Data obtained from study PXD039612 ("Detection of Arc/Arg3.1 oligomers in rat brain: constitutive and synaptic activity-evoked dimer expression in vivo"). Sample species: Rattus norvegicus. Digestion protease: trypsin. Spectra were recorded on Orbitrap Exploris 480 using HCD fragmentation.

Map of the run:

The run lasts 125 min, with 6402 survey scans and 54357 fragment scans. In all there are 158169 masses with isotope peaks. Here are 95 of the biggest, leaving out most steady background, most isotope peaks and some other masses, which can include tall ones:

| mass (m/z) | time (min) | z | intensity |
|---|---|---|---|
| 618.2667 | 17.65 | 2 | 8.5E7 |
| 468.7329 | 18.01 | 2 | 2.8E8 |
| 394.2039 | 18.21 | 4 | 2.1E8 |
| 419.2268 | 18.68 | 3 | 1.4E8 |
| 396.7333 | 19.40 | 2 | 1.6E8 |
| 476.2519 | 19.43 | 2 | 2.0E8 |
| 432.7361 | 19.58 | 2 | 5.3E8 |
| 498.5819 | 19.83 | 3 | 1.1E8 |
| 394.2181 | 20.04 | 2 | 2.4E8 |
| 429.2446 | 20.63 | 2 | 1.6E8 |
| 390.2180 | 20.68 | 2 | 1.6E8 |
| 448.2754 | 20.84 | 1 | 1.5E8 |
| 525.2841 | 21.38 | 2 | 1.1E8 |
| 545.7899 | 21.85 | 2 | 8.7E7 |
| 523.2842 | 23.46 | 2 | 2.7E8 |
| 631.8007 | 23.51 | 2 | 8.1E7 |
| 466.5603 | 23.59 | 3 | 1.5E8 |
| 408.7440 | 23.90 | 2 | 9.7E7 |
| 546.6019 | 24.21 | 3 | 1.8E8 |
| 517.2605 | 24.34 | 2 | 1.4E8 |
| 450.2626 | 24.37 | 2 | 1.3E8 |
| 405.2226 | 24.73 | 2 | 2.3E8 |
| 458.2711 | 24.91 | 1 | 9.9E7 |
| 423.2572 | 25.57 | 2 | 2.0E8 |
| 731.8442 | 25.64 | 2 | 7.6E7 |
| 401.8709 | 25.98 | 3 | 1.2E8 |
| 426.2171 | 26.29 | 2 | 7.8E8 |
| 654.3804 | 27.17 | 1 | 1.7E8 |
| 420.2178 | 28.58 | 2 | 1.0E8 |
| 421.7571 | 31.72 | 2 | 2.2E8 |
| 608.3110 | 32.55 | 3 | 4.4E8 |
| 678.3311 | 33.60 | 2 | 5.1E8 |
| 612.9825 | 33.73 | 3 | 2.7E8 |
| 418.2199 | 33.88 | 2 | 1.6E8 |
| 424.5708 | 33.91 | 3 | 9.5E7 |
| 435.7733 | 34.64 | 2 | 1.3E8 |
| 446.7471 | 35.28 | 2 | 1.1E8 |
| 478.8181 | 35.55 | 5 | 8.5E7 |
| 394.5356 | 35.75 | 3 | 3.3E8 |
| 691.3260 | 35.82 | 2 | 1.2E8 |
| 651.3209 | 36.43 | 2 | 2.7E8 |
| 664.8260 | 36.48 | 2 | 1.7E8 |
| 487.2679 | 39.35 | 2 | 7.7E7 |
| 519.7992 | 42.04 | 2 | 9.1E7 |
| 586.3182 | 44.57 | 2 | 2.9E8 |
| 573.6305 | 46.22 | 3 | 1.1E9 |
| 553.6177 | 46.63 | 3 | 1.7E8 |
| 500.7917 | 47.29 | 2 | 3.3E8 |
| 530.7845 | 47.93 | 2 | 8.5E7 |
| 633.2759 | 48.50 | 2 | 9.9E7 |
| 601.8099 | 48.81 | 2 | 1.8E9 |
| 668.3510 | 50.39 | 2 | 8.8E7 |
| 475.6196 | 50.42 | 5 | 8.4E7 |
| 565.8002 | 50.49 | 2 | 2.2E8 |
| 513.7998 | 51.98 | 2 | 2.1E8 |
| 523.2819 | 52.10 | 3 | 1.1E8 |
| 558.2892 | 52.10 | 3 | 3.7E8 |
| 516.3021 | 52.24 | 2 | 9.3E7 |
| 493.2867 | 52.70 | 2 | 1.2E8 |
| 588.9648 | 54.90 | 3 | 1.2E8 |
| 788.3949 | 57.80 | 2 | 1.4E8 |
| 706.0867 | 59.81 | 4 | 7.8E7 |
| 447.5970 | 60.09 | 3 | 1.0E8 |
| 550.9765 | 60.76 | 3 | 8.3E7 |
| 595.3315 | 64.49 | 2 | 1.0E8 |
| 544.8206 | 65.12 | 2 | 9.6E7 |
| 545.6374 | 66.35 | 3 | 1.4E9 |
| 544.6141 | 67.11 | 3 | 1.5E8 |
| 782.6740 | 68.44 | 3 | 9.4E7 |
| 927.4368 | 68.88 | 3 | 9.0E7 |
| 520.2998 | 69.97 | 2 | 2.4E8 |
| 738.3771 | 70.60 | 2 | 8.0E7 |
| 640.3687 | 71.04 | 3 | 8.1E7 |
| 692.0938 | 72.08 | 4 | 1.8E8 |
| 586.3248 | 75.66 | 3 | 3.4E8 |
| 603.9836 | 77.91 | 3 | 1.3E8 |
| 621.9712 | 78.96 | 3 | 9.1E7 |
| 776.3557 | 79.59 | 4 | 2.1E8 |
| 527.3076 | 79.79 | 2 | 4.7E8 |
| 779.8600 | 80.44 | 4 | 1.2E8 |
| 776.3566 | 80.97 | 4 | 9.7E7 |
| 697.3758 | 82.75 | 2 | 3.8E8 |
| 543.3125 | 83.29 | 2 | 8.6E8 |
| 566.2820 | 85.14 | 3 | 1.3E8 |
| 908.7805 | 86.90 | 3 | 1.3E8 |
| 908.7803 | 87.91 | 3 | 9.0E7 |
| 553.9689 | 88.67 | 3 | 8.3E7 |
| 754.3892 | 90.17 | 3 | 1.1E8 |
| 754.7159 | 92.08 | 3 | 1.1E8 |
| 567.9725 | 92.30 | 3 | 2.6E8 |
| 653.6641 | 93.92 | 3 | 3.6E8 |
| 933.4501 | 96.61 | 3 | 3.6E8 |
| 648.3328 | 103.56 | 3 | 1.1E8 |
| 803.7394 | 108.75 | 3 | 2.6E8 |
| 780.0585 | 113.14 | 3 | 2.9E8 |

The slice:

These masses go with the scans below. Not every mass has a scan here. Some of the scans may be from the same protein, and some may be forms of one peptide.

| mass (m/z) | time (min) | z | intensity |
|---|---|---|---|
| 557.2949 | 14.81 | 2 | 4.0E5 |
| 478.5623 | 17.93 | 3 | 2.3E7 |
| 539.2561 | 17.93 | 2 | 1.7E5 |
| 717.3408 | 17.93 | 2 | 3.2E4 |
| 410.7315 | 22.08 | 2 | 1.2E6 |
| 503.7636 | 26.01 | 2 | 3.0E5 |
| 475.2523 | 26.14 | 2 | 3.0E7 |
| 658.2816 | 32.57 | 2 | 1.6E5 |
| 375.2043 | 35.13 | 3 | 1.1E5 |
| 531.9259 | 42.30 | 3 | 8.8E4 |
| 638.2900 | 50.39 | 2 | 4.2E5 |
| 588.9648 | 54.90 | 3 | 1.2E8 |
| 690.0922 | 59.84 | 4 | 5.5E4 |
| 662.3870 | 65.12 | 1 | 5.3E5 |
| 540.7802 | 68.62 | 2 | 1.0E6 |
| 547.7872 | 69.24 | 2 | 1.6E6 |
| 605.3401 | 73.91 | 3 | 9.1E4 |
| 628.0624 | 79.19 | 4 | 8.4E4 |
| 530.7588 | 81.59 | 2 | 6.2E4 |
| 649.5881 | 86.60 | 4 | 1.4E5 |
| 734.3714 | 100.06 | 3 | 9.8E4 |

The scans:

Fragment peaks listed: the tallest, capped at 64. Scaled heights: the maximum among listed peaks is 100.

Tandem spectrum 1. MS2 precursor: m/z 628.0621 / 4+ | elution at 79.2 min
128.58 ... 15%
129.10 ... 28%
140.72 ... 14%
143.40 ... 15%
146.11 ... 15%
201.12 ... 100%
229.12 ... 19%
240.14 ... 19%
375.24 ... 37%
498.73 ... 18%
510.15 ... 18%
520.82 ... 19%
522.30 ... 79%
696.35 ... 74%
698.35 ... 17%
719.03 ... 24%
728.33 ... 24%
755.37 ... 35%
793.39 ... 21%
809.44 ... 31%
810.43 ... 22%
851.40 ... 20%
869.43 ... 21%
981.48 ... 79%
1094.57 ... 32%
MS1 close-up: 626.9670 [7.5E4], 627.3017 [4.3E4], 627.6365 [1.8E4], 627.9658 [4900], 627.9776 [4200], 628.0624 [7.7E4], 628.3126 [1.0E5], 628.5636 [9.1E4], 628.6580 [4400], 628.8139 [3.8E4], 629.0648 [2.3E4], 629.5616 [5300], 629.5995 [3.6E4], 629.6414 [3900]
First choice: DLQSAEKEEQEKLGDIC[Propionamide]FSLR
Est. probability: 0.40
Fragment ions: 375.24 = y3 +SLR | 522.30 = y4 +F | 696.35 = y5 +C[Propionamide] | 809.44 = y6 +I | 981.48 = y8 +GD | 1094.57 = y9 +L | 869.43 = y14^2 | 229.12 = b2 +DL | 793.39 = b14^2 | 201.12 = a2

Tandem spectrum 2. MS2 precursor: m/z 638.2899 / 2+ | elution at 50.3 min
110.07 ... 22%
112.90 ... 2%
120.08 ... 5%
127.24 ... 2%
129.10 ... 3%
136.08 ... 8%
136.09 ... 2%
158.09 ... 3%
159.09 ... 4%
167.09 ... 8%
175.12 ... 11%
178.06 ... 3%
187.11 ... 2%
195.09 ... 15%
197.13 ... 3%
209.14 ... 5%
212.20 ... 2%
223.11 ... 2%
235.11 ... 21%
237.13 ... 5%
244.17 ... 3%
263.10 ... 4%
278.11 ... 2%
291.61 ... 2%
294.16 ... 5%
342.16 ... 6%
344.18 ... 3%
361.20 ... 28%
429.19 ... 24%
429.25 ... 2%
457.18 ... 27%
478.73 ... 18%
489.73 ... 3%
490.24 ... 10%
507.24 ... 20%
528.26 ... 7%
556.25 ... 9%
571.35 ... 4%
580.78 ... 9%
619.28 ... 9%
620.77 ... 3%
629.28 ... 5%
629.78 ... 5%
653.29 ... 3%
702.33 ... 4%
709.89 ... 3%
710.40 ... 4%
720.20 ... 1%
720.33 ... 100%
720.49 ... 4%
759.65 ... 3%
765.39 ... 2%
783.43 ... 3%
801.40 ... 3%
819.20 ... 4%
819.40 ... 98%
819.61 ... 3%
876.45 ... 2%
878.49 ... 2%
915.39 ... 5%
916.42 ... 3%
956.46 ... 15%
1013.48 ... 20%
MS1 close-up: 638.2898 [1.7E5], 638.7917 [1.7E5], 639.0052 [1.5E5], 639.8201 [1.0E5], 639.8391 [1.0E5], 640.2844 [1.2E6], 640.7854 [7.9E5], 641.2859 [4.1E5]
First choice: DFGHVTEEWR
Est. probability: 0.99
Fragment ions: 175.12 = y1 +R | 361.20 = y2 +W | 490.24 = y3 +E | 619.28 = y4 +E | 720.33 = y5 +T | 819.40 = y6 +V | 956.46 = y7 +H | 478.73 = y7^2 | 1013.48 = y8 +G | 507.24 = y8^2 | 580.78 = y9^2 +F | 263.10 = b2 +DF | 457.18 = b4 +GH | 556.25 = b5 +V | 158.09 = y1-NH3 | 344.18 = y2-NH3 | 801.40 = y6-H2O | 235.11 = a2 | 429.19 = a4 | 528.26 = a5 | 629.28 = parent-H2O^2 | 629.78 = parent-NH3^2 | 167.09 = GH-CO internal | 195.09 = GH internal | 209.14 = HV-CO internal | 237.13 = HV internal | 294.16 = GHV internal | 342.16 = FGH internal | 110.07 = imm H | 120.08 = imm F | 159.09 = imm W

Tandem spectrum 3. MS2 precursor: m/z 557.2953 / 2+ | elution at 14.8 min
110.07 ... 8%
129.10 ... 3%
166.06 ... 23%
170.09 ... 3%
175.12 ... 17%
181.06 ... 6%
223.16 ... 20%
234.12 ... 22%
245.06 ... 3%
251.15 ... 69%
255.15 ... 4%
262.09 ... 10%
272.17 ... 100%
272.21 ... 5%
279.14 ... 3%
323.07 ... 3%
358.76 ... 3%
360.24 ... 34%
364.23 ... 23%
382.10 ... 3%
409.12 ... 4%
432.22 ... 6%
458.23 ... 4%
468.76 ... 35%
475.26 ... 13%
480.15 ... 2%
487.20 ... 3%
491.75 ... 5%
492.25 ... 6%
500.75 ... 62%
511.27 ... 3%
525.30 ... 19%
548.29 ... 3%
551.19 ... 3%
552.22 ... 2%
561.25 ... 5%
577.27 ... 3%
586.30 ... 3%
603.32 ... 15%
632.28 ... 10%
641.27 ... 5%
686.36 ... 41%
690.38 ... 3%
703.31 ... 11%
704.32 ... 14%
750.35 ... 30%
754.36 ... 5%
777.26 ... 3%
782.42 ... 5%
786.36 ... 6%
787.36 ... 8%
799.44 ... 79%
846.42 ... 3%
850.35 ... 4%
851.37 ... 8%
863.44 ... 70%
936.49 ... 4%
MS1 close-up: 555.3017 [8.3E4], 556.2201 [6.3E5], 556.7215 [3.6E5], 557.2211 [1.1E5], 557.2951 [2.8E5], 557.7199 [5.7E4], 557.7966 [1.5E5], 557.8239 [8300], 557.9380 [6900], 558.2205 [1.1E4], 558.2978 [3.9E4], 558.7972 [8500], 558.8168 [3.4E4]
First choice: IHLM[Oxidation]QN[Deamidated]GKR
Est. probability: 0.99
Fragment ions: 175.12 = y1 +R | 360.24 = y3 +GK | 475.26 = y4 +N[Deamidated] | 603.32 = y5 +Q | 750.35 = y6 +M[Oxidation] | 863.44 = y7 +L | 432.22 = y7^2 | 500.75 = y8^2 +H | 251.15 = b2 +IH | 364.23 = b3 +L | 511.27 = b4 +M[Oxidation] | 754.36 = b6 +QN[Deamidated] | 458.23 = y4-NH3 | 586.30 = y5-NH3 | 686.36 = y6-CH4SO | 799.44 = y7-CH4SO | 846.42 = y7-NH3 | 468.76 = y8-CH4SO^2 | 223.16 = a2 | 525.30 = parent-CH4SO^2 | 548.29 = parent-H2O^2 | 110.07 = imm H

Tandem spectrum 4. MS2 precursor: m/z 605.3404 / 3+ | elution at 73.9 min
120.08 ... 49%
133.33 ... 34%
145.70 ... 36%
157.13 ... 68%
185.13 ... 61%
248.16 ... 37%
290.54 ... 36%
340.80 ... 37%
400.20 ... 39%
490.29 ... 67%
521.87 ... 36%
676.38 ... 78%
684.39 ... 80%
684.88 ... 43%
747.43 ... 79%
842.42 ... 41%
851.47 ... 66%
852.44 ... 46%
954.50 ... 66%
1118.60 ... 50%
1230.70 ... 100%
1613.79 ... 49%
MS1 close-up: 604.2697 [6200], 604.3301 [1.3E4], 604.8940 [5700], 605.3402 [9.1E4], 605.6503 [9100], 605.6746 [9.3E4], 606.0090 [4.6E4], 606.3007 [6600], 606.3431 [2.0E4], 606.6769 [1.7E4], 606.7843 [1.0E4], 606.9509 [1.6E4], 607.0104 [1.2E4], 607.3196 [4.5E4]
First choice: IAVYHLQELASVELTK
Est. probability: 0.99
Fragment ions: 248.16 = y2 +TK | 490.29 = y4 +EL | 676.38 = y6 +SV | 747.43 = y7 +A | 1230.70 = y11 | 684.39 = y12^2 +H | 185.13 = b2 +IA | 954.50 = b8 | 157.13 = a2 | 400.20 = VYH internal

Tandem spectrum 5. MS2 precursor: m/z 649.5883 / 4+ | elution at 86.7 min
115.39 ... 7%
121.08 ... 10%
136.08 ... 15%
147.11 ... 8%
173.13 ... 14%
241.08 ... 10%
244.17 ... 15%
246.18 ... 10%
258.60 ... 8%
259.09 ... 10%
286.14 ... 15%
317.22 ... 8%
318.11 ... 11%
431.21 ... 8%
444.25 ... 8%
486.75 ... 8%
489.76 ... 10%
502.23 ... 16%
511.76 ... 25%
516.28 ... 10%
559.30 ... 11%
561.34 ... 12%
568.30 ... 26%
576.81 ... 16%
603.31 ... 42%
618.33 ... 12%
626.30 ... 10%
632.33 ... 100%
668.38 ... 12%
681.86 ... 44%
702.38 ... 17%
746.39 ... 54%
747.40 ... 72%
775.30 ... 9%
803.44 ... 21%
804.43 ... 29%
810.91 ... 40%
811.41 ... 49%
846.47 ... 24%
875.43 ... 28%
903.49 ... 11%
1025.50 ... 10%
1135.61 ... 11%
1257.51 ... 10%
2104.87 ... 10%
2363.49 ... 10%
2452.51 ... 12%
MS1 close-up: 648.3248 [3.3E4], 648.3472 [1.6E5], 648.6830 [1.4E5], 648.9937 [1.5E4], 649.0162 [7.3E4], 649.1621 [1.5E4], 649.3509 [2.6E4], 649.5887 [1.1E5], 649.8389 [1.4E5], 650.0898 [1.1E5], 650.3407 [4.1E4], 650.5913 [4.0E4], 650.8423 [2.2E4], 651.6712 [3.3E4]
First choice: RPIAQW[Dioxidation]HTLQVEEEVDAMLAVK
Est. probability: 0.80
Fragment ions: 147.11 = y1 +K | 246.18 = y2 +V | 317.22 = y3 +A | 561.34 = y5 +ML | 747.40 = y7 +DA | 846.47 = y8 +V | 511.76 = b8^2 | 1135.61 = b9 +L | 568.30 = b9^2 | 632.33 = b10^2 +Q | 681.86 = b11^2 +V | 746.39 = b12^2 +E | 810.91 = b13^2 +E | 875.43 = b14^2 +E | 559.30 = b9-H2O^2 | 241.08 = EE-H2O internal | 259.09 = EE internal | 286.14 = VDA internal | 318.11 = DAM internal | 811.41 = b13^2 iso1

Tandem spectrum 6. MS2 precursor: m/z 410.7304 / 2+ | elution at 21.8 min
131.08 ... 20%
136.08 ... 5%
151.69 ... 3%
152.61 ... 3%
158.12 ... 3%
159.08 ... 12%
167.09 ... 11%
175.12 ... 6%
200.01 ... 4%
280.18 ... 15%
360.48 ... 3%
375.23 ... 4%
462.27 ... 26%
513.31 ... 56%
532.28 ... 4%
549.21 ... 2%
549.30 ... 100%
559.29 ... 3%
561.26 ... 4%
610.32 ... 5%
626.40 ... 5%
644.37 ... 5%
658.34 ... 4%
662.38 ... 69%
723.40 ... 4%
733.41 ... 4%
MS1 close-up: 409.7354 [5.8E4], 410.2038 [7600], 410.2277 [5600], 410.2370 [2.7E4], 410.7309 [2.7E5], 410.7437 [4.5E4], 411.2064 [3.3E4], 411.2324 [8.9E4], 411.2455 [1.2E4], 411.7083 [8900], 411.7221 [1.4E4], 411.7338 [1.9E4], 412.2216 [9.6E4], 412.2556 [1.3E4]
First choice: SALSSSLR
Est. probability: 0.99
Fragment ions: 175.12 = y1 +R | 375.23 = y3 +SL | 462.27 = y4 +S | 549.30 = y5 +S | 662.38 = y6 +L | 733.41 = y7 +A | 159.08 = b2 +SA | 532.28 = y5-NH3 | 644.37 = y6-H2O | 131.08 = a2

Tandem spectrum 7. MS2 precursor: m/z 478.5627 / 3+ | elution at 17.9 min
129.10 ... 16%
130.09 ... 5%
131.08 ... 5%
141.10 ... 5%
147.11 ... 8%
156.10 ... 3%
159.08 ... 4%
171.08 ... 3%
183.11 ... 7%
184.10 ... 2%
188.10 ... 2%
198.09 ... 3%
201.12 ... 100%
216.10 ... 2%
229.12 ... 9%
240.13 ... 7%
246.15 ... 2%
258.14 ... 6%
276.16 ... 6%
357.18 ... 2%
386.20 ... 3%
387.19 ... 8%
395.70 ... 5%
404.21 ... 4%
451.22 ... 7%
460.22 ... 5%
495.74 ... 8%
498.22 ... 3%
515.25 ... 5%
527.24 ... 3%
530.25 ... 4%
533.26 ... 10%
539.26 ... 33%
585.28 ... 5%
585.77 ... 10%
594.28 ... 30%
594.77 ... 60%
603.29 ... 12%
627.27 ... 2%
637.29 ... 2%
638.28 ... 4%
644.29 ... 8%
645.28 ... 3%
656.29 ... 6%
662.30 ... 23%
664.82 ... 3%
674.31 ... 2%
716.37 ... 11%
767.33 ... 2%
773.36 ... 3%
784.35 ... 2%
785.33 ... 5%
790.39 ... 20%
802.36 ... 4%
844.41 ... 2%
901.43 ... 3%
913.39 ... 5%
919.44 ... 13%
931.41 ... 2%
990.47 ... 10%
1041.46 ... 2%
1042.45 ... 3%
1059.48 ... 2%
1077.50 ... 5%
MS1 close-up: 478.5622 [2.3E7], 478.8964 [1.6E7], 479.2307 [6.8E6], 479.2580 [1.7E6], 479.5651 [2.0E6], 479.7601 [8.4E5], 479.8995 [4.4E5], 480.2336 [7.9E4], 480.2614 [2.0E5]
First choice: DLQSAEKEEQEK
Est. probability: 0.99
Fragment ions: 147.11 = y1 +K | 276.16 = y2 +E | 404.21 = y3 +Q | 533.26 = y4 +E | 662.30 = y5 +E | 790.39 = y6 +K | 395.70 = y6^2 | 919.44 = y7 +E | 460.22 = y7^2 | 990.47 = y8 +A | 495.74 = y8^2 | 1077.50 = y9 +S | 539.26 = y9^2 | 603.29 = y10^2 +Q | 229.12 = b2 +DL | 357.18 = b3 +Q | 515.25 = b5 +SA | 644.29 = b6 +E | 901.43 = b8 +KE | 451.22 = b8^2 | 129.10 = y1-H2O | 130.09 = y1-NH3 | 258.14 = y2-H2O | 386.20 = y3-H2O | 387.19 = y3-NH3 | 530.25 = y9-H2O^2 | 594.28 = y10-H2O^2 | 594.77 = y10-NH3^2 | 498.22 = b5-NH3 | 201.12 = a2 | 131.08 = SA-CO internal | 159.08 = SA internal | 188.10 = QS-CO internal | 198.09 = QS-H2O internal | 216.10 = QS internal

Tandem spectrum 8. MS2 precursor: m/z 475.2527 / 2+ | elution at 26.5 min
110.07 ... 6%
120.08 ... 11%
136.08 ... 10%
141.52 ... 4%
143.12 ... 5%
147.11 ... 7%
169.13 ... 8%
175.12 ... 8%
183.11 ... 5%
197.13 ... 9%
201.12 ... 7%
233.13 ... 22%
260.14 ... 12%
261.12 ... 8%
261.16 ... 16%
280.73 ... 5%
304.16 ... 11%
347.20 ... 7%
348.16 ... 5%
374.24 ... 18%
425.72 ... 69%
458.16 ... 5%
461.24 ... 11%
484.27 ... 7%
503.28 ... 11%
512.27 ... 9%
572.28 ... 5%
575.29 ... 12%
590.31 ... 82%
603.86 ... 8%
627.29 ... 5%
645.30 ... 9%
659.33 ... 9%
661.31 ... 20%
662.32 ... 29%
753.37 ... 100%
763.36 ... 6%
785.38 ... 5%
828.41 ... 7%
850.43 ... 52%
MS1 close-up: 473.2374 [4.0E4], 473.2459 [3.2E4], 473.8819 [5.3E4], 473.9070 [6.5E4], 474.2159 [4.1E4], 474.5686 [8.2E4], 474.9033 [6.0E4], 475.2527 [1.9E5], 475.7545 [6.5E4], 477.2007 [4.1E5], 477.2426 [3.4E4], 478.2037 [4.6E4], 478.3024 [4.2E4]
First choice: VPYSELGGK
Est. probability: 0.99
Fragment ions: 147.11 = y1 +K | 261.16 = y3 +GG | 374.24 = y4 +L | 503.28 = y5 +E | 590.31 = y6 +S | 753.37 = y7 +Y | 850.43 = y8 +P | 425.72 = y8^2 | 197.13 = b2 +VP | 785.38 = b8-H2O | 169.13 = a2 | 233.13 = PY-CO internal | 261.12 = PY internal | 136.08 = imm Y
Another precursor seems to contribute: AVHGFFTSNNATR, 3+, precursor 474.57. Ions: 175.12 = y1 | 347.20 = y3 | 575.29 = y5 | 659.33 = b6 | 662.32 = y6

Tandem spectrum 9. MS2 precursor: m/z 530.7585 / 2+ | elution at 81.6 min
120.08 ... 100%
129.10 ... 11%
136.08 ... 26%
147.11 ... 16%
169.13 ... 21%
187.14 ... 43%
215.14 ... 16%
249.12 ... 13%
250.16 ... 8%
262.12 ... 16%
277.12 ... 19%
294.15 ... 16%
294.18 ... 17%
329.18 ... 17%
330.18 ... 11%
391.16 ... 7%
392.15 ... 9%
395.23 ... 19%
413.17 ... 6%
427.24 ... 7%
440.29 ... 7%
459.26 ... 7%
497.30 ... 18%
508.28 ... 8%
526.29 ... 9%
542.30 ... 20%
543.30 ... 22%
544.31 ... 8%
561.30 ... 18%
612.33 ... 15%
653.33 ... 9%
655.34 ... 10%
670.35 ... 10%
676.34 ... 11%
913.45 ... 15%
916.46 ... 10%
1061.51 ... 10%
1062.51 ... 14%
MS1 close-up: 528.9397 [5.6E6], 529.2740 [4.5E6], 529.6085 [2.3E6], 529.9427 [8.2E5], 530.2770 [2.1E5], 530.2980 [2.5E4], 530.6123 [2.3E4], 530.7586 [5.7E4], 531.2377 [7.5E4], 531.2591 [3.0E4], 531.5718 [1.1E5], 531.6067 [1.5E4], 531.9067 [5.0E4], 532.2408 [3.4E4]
First choice: FNEQFTFK
Est. probability: 0.99
Fragment ions: 147.11 = y1 +K | 294.18 = y2 +F | 395.23 = y3 +T | 542.30 = y4 +F | 670.35 = y5 +Q | 913.45 = y7 +NE | 262.12 = b2 +FN | 391.16 = b3 +E | 129.10 = y1-H2O | 653.33 = y5-NH3 | 120.08 = imm F

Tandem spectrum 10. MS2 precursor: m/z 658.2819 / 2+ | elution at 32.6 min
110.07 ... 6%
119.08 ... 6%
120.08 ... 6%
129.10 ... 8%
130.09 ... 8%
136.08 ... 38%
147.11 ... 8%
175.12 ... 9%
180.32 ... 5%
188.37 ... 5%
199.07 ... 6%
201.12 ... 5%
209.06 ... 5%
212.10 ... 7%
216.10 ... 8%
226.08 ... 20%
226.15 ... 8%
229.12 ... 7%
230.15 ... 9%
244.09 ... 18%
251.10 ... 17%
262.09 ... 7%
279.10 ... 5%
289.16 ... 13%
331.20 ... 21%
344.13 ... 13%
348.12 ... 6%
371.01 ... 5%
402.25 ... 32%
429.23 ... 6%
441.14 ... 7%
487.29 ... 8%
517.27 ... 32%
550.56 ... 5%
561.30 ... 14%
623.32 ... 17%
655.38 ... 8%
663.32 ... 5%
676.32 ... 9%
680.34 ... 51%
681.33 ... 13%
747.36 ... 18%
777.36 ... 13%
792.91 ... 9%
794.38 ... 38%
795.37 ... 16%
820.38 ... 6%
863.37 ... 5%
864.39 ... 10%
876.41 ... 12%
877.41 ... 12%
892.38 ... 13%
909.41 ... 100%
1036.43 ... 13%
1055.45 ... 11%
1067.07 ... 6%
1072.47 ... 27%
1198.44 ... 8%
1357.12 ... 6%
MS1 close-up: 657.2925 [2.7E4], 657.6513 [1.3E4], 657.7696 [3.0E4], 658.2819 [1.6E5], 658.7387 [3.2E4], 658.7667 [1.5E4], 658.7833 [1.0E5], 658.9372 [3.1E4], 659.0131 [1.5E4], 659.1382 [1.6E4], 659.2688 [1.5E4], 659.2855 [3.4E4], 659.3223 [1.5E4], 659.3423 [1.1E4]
First choice: unassigned

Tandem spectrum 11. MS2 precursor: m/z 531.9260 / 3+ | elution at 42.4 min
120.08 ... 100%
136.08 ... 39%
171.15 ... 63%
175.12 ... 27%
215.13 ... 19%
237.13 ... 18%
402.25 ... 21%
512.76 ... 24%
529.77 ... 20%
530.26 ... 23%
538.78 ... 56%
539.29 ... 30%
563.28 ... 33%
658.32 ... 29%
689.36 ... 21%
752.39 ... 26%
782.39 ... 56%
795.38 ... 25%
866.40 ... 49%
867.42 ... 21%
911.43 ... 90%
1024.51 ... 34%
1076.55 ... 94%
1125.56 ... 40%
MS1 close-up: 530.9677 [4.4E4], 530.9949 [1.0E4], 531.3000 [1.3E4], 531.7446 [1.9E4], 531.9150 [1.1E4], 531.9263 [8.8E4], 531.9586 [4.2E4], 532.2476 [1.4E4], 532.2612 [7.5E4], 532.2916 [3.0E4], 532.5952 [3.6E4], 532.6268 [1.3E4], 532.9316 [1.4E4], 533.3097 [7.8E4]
First choice: FGTYTLENEHLNR
Est. probability: 0.99
Fragment ions: 175.12 = y1 +R | 402.25 = y3 +LN | 539.29 = y4 +H | 782.39 = y6 +NE | 911.43 = y7 +E | 1024.51 = y8 +L | 512.76 = y8^2 | 1125.56 = y9 +T | 563.28 = y9^2 | 120.08 = imm F | 136.08 = imm Y

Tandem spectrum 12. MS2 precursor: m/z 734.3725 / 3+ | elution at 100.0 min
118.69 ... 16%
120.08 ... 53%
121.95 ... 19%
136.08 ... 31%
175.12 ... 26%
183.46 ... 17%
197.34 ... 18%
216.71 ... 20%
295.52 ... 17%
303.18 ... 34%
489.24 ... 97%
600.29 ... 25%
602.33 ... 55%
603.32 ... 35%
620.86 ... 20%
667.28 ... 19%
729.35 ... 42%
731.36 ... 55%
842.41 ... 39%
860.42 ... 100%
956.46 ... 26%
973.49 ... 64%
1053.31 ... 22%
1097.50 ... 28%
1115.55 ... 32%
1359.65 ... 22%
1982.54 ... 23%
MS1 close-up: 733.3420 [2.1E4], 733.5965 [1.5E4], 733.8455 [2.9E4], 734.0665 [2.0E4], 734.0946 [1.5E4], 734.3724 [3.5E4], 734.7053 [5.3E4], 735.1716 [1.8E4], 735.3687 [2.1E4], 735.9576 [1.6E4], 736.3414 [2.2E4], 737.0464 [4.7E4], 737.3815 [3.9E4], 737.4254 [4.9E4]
First choice: IAAETDQIGSEIIEELGEQR
Est. probability: 0.90
Fragment ions: 175.12 = y1 +R | 303.18 = y2 +Q | 489.24 = y4 +GE | 602.33 = y5 +L | 731.36 = y6 +E | 860.42 = y7 +E | 973.49 = y8 +I | 1359.65 = y12 | 729.35 = b7 | 842.41 = b8 +I | 956.46 = y8-NH3 | 1097.50 = b11-H2O

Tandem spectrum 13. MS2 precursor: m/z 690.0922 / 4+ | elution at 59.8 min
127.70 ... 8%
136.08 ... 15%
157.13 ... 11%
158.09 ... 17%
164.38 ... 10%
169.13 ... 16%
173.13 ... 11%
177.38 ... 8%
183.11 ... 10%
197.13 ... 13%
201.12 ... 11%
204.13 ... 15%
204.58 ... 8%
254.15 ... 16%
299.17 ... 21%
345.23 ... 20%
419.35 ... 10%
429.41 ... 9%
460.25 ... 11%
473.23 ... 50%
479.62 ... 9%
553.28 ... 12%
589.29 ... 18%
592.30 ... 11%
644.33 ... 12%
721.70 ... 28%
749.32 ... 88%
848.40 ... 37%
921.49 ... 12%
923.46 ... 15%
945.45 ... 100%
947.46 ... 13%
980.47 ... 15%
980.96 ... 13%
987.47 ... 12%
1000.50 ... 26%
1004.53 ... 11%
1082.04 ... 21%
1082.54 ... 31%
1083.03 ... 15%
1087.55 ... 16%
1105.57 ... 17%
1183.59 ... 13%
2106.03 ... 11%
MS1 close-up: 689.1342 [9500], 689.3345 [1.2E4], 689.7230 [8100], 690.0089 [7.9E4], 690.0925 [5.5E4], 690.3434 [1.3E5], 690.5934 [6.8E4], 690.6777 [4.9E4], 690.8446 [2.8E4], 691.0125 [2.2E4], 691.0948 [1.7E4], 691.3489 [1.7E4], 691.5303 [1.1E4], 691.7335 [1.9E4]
First choice: unassigned
A peptide near this m/z would explain some peaks: NALISHLDGTTPVC[Carbamidomethyl]EDIGR, 3+, precursor 690.01. Ions: 299.17 = b3 | 345.23 = y3 | 460.25 = y4 | 848.40 = y7 | 945.45 = y8

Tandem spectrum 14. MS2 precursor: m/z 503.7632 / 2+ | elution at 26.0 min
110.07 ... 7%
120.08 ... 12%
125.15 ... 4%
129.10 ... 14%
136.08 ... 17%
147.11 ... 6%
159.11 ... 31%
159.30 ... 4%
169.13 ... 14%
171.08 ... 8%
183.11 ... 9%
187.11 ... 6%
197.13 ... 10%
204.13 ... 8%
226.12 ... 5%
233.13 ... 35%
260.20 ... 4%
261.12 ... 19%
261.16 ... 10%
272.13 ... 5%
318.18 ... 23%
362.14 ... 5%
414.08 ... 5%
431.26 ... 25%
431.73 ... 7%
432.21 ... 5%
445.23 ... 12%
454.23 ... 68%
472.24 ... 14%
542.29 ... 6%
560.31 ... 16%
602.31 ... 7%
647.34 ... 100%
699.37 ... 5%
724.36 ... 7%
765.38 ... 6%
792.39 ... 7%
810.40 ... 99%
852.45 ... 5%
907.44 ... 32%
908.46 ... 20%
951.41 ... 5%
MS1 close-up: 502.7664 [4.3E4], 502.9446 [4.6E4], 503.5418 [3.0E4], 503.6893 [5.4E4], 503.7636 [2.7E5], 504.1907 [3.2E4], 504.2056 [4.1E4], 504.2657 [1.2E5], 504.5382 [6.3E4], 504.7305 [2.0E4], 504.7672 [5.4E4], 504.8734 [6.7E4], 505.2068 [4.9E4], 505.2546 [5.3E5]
Compared with scan 8, this peptide measures about 57.02 Da heavier. The peaks in common include that scan's b2. Shifted by that mass: scan 8's y1 to 204.13, y3 to 318.18, y4 to 431.26, y5 to 560.31, y6 to 647.34.
First choice: VPYSELGGK[Carbamidomethyl]
Est. probability: 0.60
Fragment ions: 204.13 = y1 +K[Carbamidomethyl] | 261.16 = y2 +G | 318.18 = y3 +G | 431.26 = y4 +L | 560.31 = y5 +E | 647.34 = y6 +S | 810.40 = y7 +Y | 907.44 = y8 +P | 454.23 = y8^2 | 197.13 = b2 +VP | 187.11 = y1-NH3 | 542.29 = y5-H2O | 792.39 = y7-H2O | 445.23 = y8-H2O^2 | 169.13 = a2 | 233.13 = PY-CO internal | 261.12 = PY internal | 136.08 = imm Y

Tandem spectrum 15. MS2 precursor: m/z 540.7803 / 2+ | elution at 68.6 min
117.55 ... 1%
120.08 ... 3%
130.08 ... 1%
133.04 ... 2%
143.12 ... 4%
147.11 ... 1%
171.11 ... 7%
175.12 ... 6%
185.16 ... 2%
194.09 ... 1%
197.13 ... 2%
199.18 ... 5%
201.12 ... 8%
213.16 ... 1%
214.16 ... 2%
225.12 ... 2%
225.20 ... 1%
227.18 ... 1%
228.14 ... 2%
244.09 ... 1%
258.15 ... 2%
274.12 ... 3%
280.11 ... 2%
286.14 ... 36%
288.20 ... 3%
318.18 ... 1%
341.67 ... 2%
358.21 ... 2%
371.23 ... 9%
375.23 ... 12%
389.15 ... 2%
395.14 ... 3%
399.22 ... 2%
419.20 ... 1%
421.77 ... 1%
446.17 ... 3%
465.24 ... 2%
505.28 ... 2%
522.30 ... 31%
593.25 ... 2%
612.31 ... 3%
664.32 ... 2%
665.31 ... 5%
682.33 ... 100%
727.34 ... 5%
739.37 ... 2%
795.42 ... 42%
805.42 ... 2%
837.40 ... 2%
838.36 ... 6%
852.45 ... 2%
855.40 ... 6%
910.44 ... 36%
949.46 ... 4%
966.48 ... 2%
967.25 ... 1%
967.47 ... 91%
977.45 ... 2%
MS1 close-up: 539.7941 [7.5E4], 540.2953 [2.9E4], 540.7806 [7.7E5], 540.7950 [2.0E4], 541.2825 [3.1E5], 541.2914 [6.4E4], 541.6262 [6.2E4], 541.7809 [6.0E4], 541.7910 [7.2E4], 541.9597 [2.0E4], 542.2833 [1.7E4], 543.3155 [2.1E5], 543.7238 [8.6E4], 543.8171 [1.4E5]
First choice: LGDIC[Carbamidomethyl]FSLR
Est. probability: 0.99
Fragment ions: 175.12 = y1 +R | 288.20 = y2 +L | 375.23 = y3 +S | 522.30 = y4 +F | 682.33 = y5 +C[Carbamidomethyl] | 341.67 = y5^2 | 795.42 = y6 +I | 910.44 = y7 +D | 967.47 = y8 +G | 171.11 = b2 +LG | 286.14 = b3 +D | 358.21 = y3-NH3 | 505.28 = y4-NH3 | 664.32 = y5-H2O | 665.31 = y5-NH3 | 949.46 = y8-H2O | 143.12 = a2 | 258.15 = a3 | 201.12 = SL internal | 274.12 = IC[Carbamidomethyl] internal | 389.15 = DIC[Carbamidomethyl] internal | 395.14 = C[Carbamidomethyl]FS internal | 446.17 = GDIC[Carbamidomethyl] internal | 120.08 = imm F | 133.04 = imm C(cam)
Another precursor seems to contribute: LLQDFFNGK, 2+, precursor 541.29. Ions: 147.11 = y1 | 227.18 = b2 | 318.18 = y3 | 465.24 = y4 | 612.31 = y5 | 727.34 = y6 | 855.40 = y7

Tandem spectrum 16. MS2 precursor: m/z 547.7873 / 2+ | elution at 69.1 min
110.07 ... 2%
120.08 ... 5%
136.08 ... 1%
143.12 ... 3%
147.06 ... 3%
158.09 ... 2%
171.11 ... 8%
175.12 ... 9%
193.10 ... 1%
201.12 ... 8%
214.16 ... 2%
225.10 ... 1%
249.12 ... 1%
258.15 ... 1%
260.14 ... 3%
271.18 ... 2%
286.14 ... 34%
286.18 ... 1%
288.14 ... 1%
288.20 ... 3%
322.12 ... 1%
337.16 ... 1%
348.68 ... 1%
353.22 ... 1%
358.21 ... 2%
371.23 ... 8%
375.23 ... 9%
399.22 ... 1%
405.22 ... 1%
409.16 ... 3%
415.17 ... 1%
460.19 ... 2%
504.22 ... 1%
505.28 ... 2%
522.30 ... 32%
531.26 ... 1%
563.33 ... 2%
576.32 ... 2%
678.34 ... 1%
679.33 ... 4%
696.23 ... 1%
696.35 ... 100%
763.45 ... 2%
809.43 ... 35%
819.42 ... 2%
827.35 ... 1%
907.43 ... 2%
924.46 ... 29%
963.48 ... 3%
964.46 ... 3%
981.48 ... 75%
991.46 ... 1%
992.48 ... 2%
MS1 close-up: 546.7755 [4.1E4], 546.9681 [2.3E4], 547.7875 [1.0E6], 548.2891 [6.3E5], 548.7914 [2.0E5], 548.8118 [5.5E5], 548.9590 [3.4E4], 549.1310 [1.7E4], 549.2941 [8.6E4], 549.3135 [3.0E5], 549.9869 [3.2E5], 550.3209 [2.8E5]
Relative to scan 15, the neutral mass is about 14.01 Da heavier. Shared peaks include that scan's b2, b3, y1, y2, y3 and y4. Moved by the same mass, divided by the ion's charge: scan 15's y5 to 696.35, y5^2 to 348.68, y6 to 809.43, y7 to 924.46, y8 to 981.48.
First choice: LGDIC[Propionamide]FSLR
Est. probability: 0.90
Fragment ions: 175.12 = y1 +R | 288.20 = y2 +L | 375.23 = y3 +S | 522.30 = y4 +F | 696.35 = y5 +C[Propionamide] | 348.68 = y5^2 | 809.43 = y6 +I | 405.22 = y6^2 | 924.46 = y7 +D | 981.48 = y8 +G | 171.11 = b2 +LG | 286.14 = b3 +D | 399.22 = b4 +I | 158.09 = y1-NH3 | 271.18 = y2-NH3 | 358.21 = y3-NH3 | 505.28 = y4-NH3 | 678.34 = y5-H2O | 679.33 = y5-NH3 | 907.43 = y7-NH3 | 963.48 = y8-H2O | 964.46 = y8-NH3 | 143.12 = a2 | 258.15 = a3 | 371.23 = a4 | 201.12 = SL internal | 260.14 = IC[Propionamide]-CO internal | 288.14 = IC[Propionamide] internal | 322.12 = C[Propionamide]F internal | 409.16 = C[Propionamide]FS internal | 460.19 = GDIC[Propionamide] internal | 120.08 = imm F

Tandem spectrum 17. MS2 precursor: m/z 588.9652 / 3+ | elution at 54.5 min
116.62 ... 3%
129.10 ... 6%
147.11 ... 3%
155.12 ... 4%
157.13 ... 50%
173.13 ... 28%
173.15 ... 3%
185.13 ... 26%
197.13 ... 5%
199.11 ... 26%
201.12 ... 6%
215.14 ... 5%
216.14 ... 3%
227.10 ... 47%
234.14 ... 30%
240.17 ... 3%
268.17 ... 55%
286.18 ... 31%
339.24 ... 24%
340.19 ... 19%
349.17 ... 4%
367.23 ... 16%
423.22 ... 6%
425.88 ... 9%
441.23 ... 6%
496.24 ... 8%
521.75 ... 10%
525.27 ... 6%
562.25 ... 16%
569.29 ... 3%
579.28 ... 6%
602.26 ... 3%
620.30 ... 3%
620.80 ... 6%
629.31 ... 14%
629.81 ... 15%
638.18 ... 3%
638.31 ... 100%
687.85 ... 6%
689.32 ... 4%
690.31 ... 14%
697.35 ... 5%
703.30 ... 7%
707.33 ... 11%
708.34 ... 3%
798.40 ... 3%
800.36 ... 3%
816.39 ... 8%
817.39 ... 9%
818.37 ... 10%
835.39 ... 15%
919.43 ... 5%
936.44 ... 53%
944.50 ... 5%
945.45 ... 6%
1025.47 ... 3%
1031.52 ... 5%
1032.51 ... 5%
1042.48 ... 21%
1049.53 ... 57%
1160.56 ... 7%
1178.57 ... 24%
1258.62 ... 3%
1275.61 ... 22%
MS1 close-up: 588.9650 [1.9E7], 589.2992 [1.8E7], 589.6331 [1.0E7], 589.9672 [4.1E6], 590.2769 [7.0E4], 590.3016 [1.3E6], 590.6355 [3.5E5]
First choice: none found

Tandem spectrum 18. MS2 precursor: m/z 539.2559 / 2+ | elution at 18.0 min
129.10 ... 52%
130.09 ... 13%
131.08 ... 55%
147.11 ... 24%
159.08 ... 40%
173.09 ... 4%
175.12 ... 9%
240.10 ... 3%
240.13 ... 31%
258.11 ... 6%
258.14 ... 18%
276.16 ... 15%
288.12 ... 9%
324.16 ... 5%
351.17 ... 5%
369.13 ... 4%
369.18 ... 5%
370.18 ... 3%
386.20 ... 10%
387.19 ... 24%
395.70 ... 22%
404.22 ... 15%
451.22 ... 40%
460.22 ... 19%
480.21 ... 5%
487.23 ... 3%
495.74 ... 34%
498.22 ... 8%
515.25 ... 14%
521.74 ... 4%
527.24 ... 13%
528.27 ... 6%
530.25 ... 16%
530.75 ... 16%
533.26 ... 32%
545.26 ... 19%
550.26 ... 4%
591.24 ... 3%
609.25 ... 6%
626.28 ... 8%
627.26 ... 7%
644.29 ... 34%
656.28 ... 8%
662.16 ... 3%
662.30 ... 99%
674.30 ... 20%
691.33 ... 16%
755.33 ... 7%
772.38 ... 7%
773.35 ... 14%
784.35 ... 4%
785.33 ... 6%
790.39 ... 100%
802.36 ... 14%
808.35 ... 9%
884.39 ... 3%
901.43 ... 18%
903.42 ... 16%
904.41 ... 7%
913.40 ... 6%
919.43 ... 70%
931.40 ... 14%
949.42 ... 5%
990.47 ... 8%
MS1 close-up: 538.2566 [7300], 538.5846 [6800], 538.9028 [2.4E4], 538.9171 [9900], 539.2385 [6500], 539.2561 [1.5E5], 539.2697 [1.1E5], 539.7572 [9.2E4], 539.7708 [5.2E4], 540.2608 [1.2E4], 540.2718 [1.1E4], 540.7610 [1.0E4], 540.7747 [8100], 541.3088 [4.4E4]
Relative to scan 7, the neutral mass is about 356.17 Da lighter. The two peak together, so the shorter may have broken off the longer in the ion source. Shared peaks include that scan's y4, y5, y6, y6^2, y7, y7^2, y8 and y8^2. Shifted by that mass: scan 7's b5 to 159.08 (b2 here), b6 to 288.12 (b3 here), b8 to 545.26 (b5 here).
First choice: SAEKEEQEK
Est. probability: 0.99
Fragment ions: 147.11 = y1 +K | 276.16 = y2 +E | 404.22 = y3 +Q | 533.26 = y4 +E | 662.30 = y5 +E | 790.39 = y6 +K | 395.70 = y6^2 | 919.43 = y7 +E | 460.22 = y7^2 | 990.47 = y8 +A | 495.74 = y8^2 | 159.08 = b2 +SA | 288.12 = b3 +E | 545.26 = b5 +KE | 674.30 = b6 +E | 802.36 = b7 +Q | 931.40 = b8 +E | 129.10 = y1-H2O | 130.09 = y1-NH3 | 258.14 = y2-H2O | 386.20 = y3-H2O | 515.25 = y4-H2O | 644.29 = y5-H2O | 772.38 = y6-H2O | 901.43 = y7-H2O | 451.22 = y7-H2O^2 | 487.23 = y8-NH3^2 | 527.24 = b5-H2O | 656.28 = b6-H2O | 784.35 = b7-H2O | 785.33 = b7-NH3 | 913.40 = b8-H2O | 131.08 = a2 | 530.25 = parent-H2O^2 | 258.11 = EQ internal | 530.75 = parent-H2O^2 iso1

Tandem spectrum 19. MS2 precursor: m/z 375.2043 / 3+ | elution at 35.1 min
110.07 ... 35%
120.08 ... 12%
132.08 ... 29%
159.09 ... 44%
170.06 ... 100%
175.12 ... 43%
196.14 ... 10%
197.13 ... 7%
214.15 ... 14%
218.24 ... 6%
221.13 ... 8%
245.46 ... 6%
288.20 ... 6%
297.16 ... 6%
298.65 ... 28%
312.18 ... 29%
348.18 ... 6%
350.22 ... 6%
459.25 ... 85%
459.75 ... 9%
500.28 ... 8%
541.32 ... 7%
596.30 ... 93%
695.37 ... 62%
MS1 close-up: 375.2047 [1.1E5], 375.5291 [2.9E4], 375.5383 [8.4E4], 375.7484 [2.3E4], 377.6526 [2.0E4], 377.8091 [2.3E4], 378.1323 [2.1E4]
First choice: not identified

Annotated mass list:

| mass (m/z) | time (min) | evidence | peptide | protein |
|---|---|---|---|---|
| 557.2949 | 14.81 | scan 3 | IHLM[Oxidation]QN[Deamidated]GKR | Syt1 (or a close relative) |
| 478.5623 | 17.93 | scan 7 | DLQSAEKEEQEK | Syt1 |
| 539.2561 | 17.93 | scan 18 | SAEKEEQEK | Syt1 |
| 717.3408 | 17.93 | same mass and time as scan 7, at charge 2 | DLQSAEKEEQEK | Syt1 |
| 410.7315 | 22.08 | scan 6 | SALSSSLR | Iqsec1 |
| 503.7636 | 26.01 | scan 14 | VPYSELGGK[Carbamidomethyl] (uncertain) | Syt1, if the peptide is right |
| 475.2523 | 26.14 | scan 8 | VPYSELGGK | Syt1 |
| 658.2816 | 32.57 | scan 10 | not assigned | - |
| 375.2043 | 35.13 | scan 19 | not assigned | - |
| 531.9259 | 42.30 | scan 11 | FGTYTLENEHLNR | Vti1b |
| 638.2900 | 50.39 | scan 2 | DFGHVTEEWR | Syt1 |
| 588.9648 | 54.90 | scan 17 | not assigned | - |
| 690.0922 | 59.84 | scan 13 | not assigned | - |
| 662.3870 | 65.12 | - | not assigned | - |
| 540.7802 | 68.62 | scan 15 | LGDIC[Carbamidomethyl]FSLR | Syt1 (or a close relative) |
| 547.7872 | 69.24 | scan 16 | LGDIC[Propionamide]FSLR | Syt1 (or a close relative) |
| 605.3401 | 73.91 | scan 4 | IAVYHLQELASVELTK | Zfp512 |
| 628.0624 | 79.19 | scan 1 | DLQSAEKEEQEKLGDIC[Propionamide]FSLR (only a guess) | Syt1, if the peptide is right |
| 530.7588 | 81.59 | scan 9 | FNEQFTFK | Syt1 |
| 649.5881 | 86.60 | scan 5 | RPIAQW[Dioxidation]HTLQVEEEVDAMLAVK (uncertain) | Syt1, if the peptide is right |
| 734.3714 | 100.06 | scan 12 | IAAETDQIGSEIIEELGEQR | Vti1b |

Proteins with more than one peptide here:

- Scans 2, 3, 7, 8, 9, 15, 16 and 18: 7 peptides of Synaptotagmin-1 (Syt1, P21707). These scans cover residues 206-222, 251-281 and 314-322 of its 421 residues. 2 of the peptides could also come from a close relative. Scans 1, 5 and 14 may belong here too.
- Scans 11 and 12: 2 peptides of Vesicle transport through interaction with t-SNAREs homolog 1B (Vti1b, P58200). These scans cover residues 112-124 and 152-171 of its 232 residues.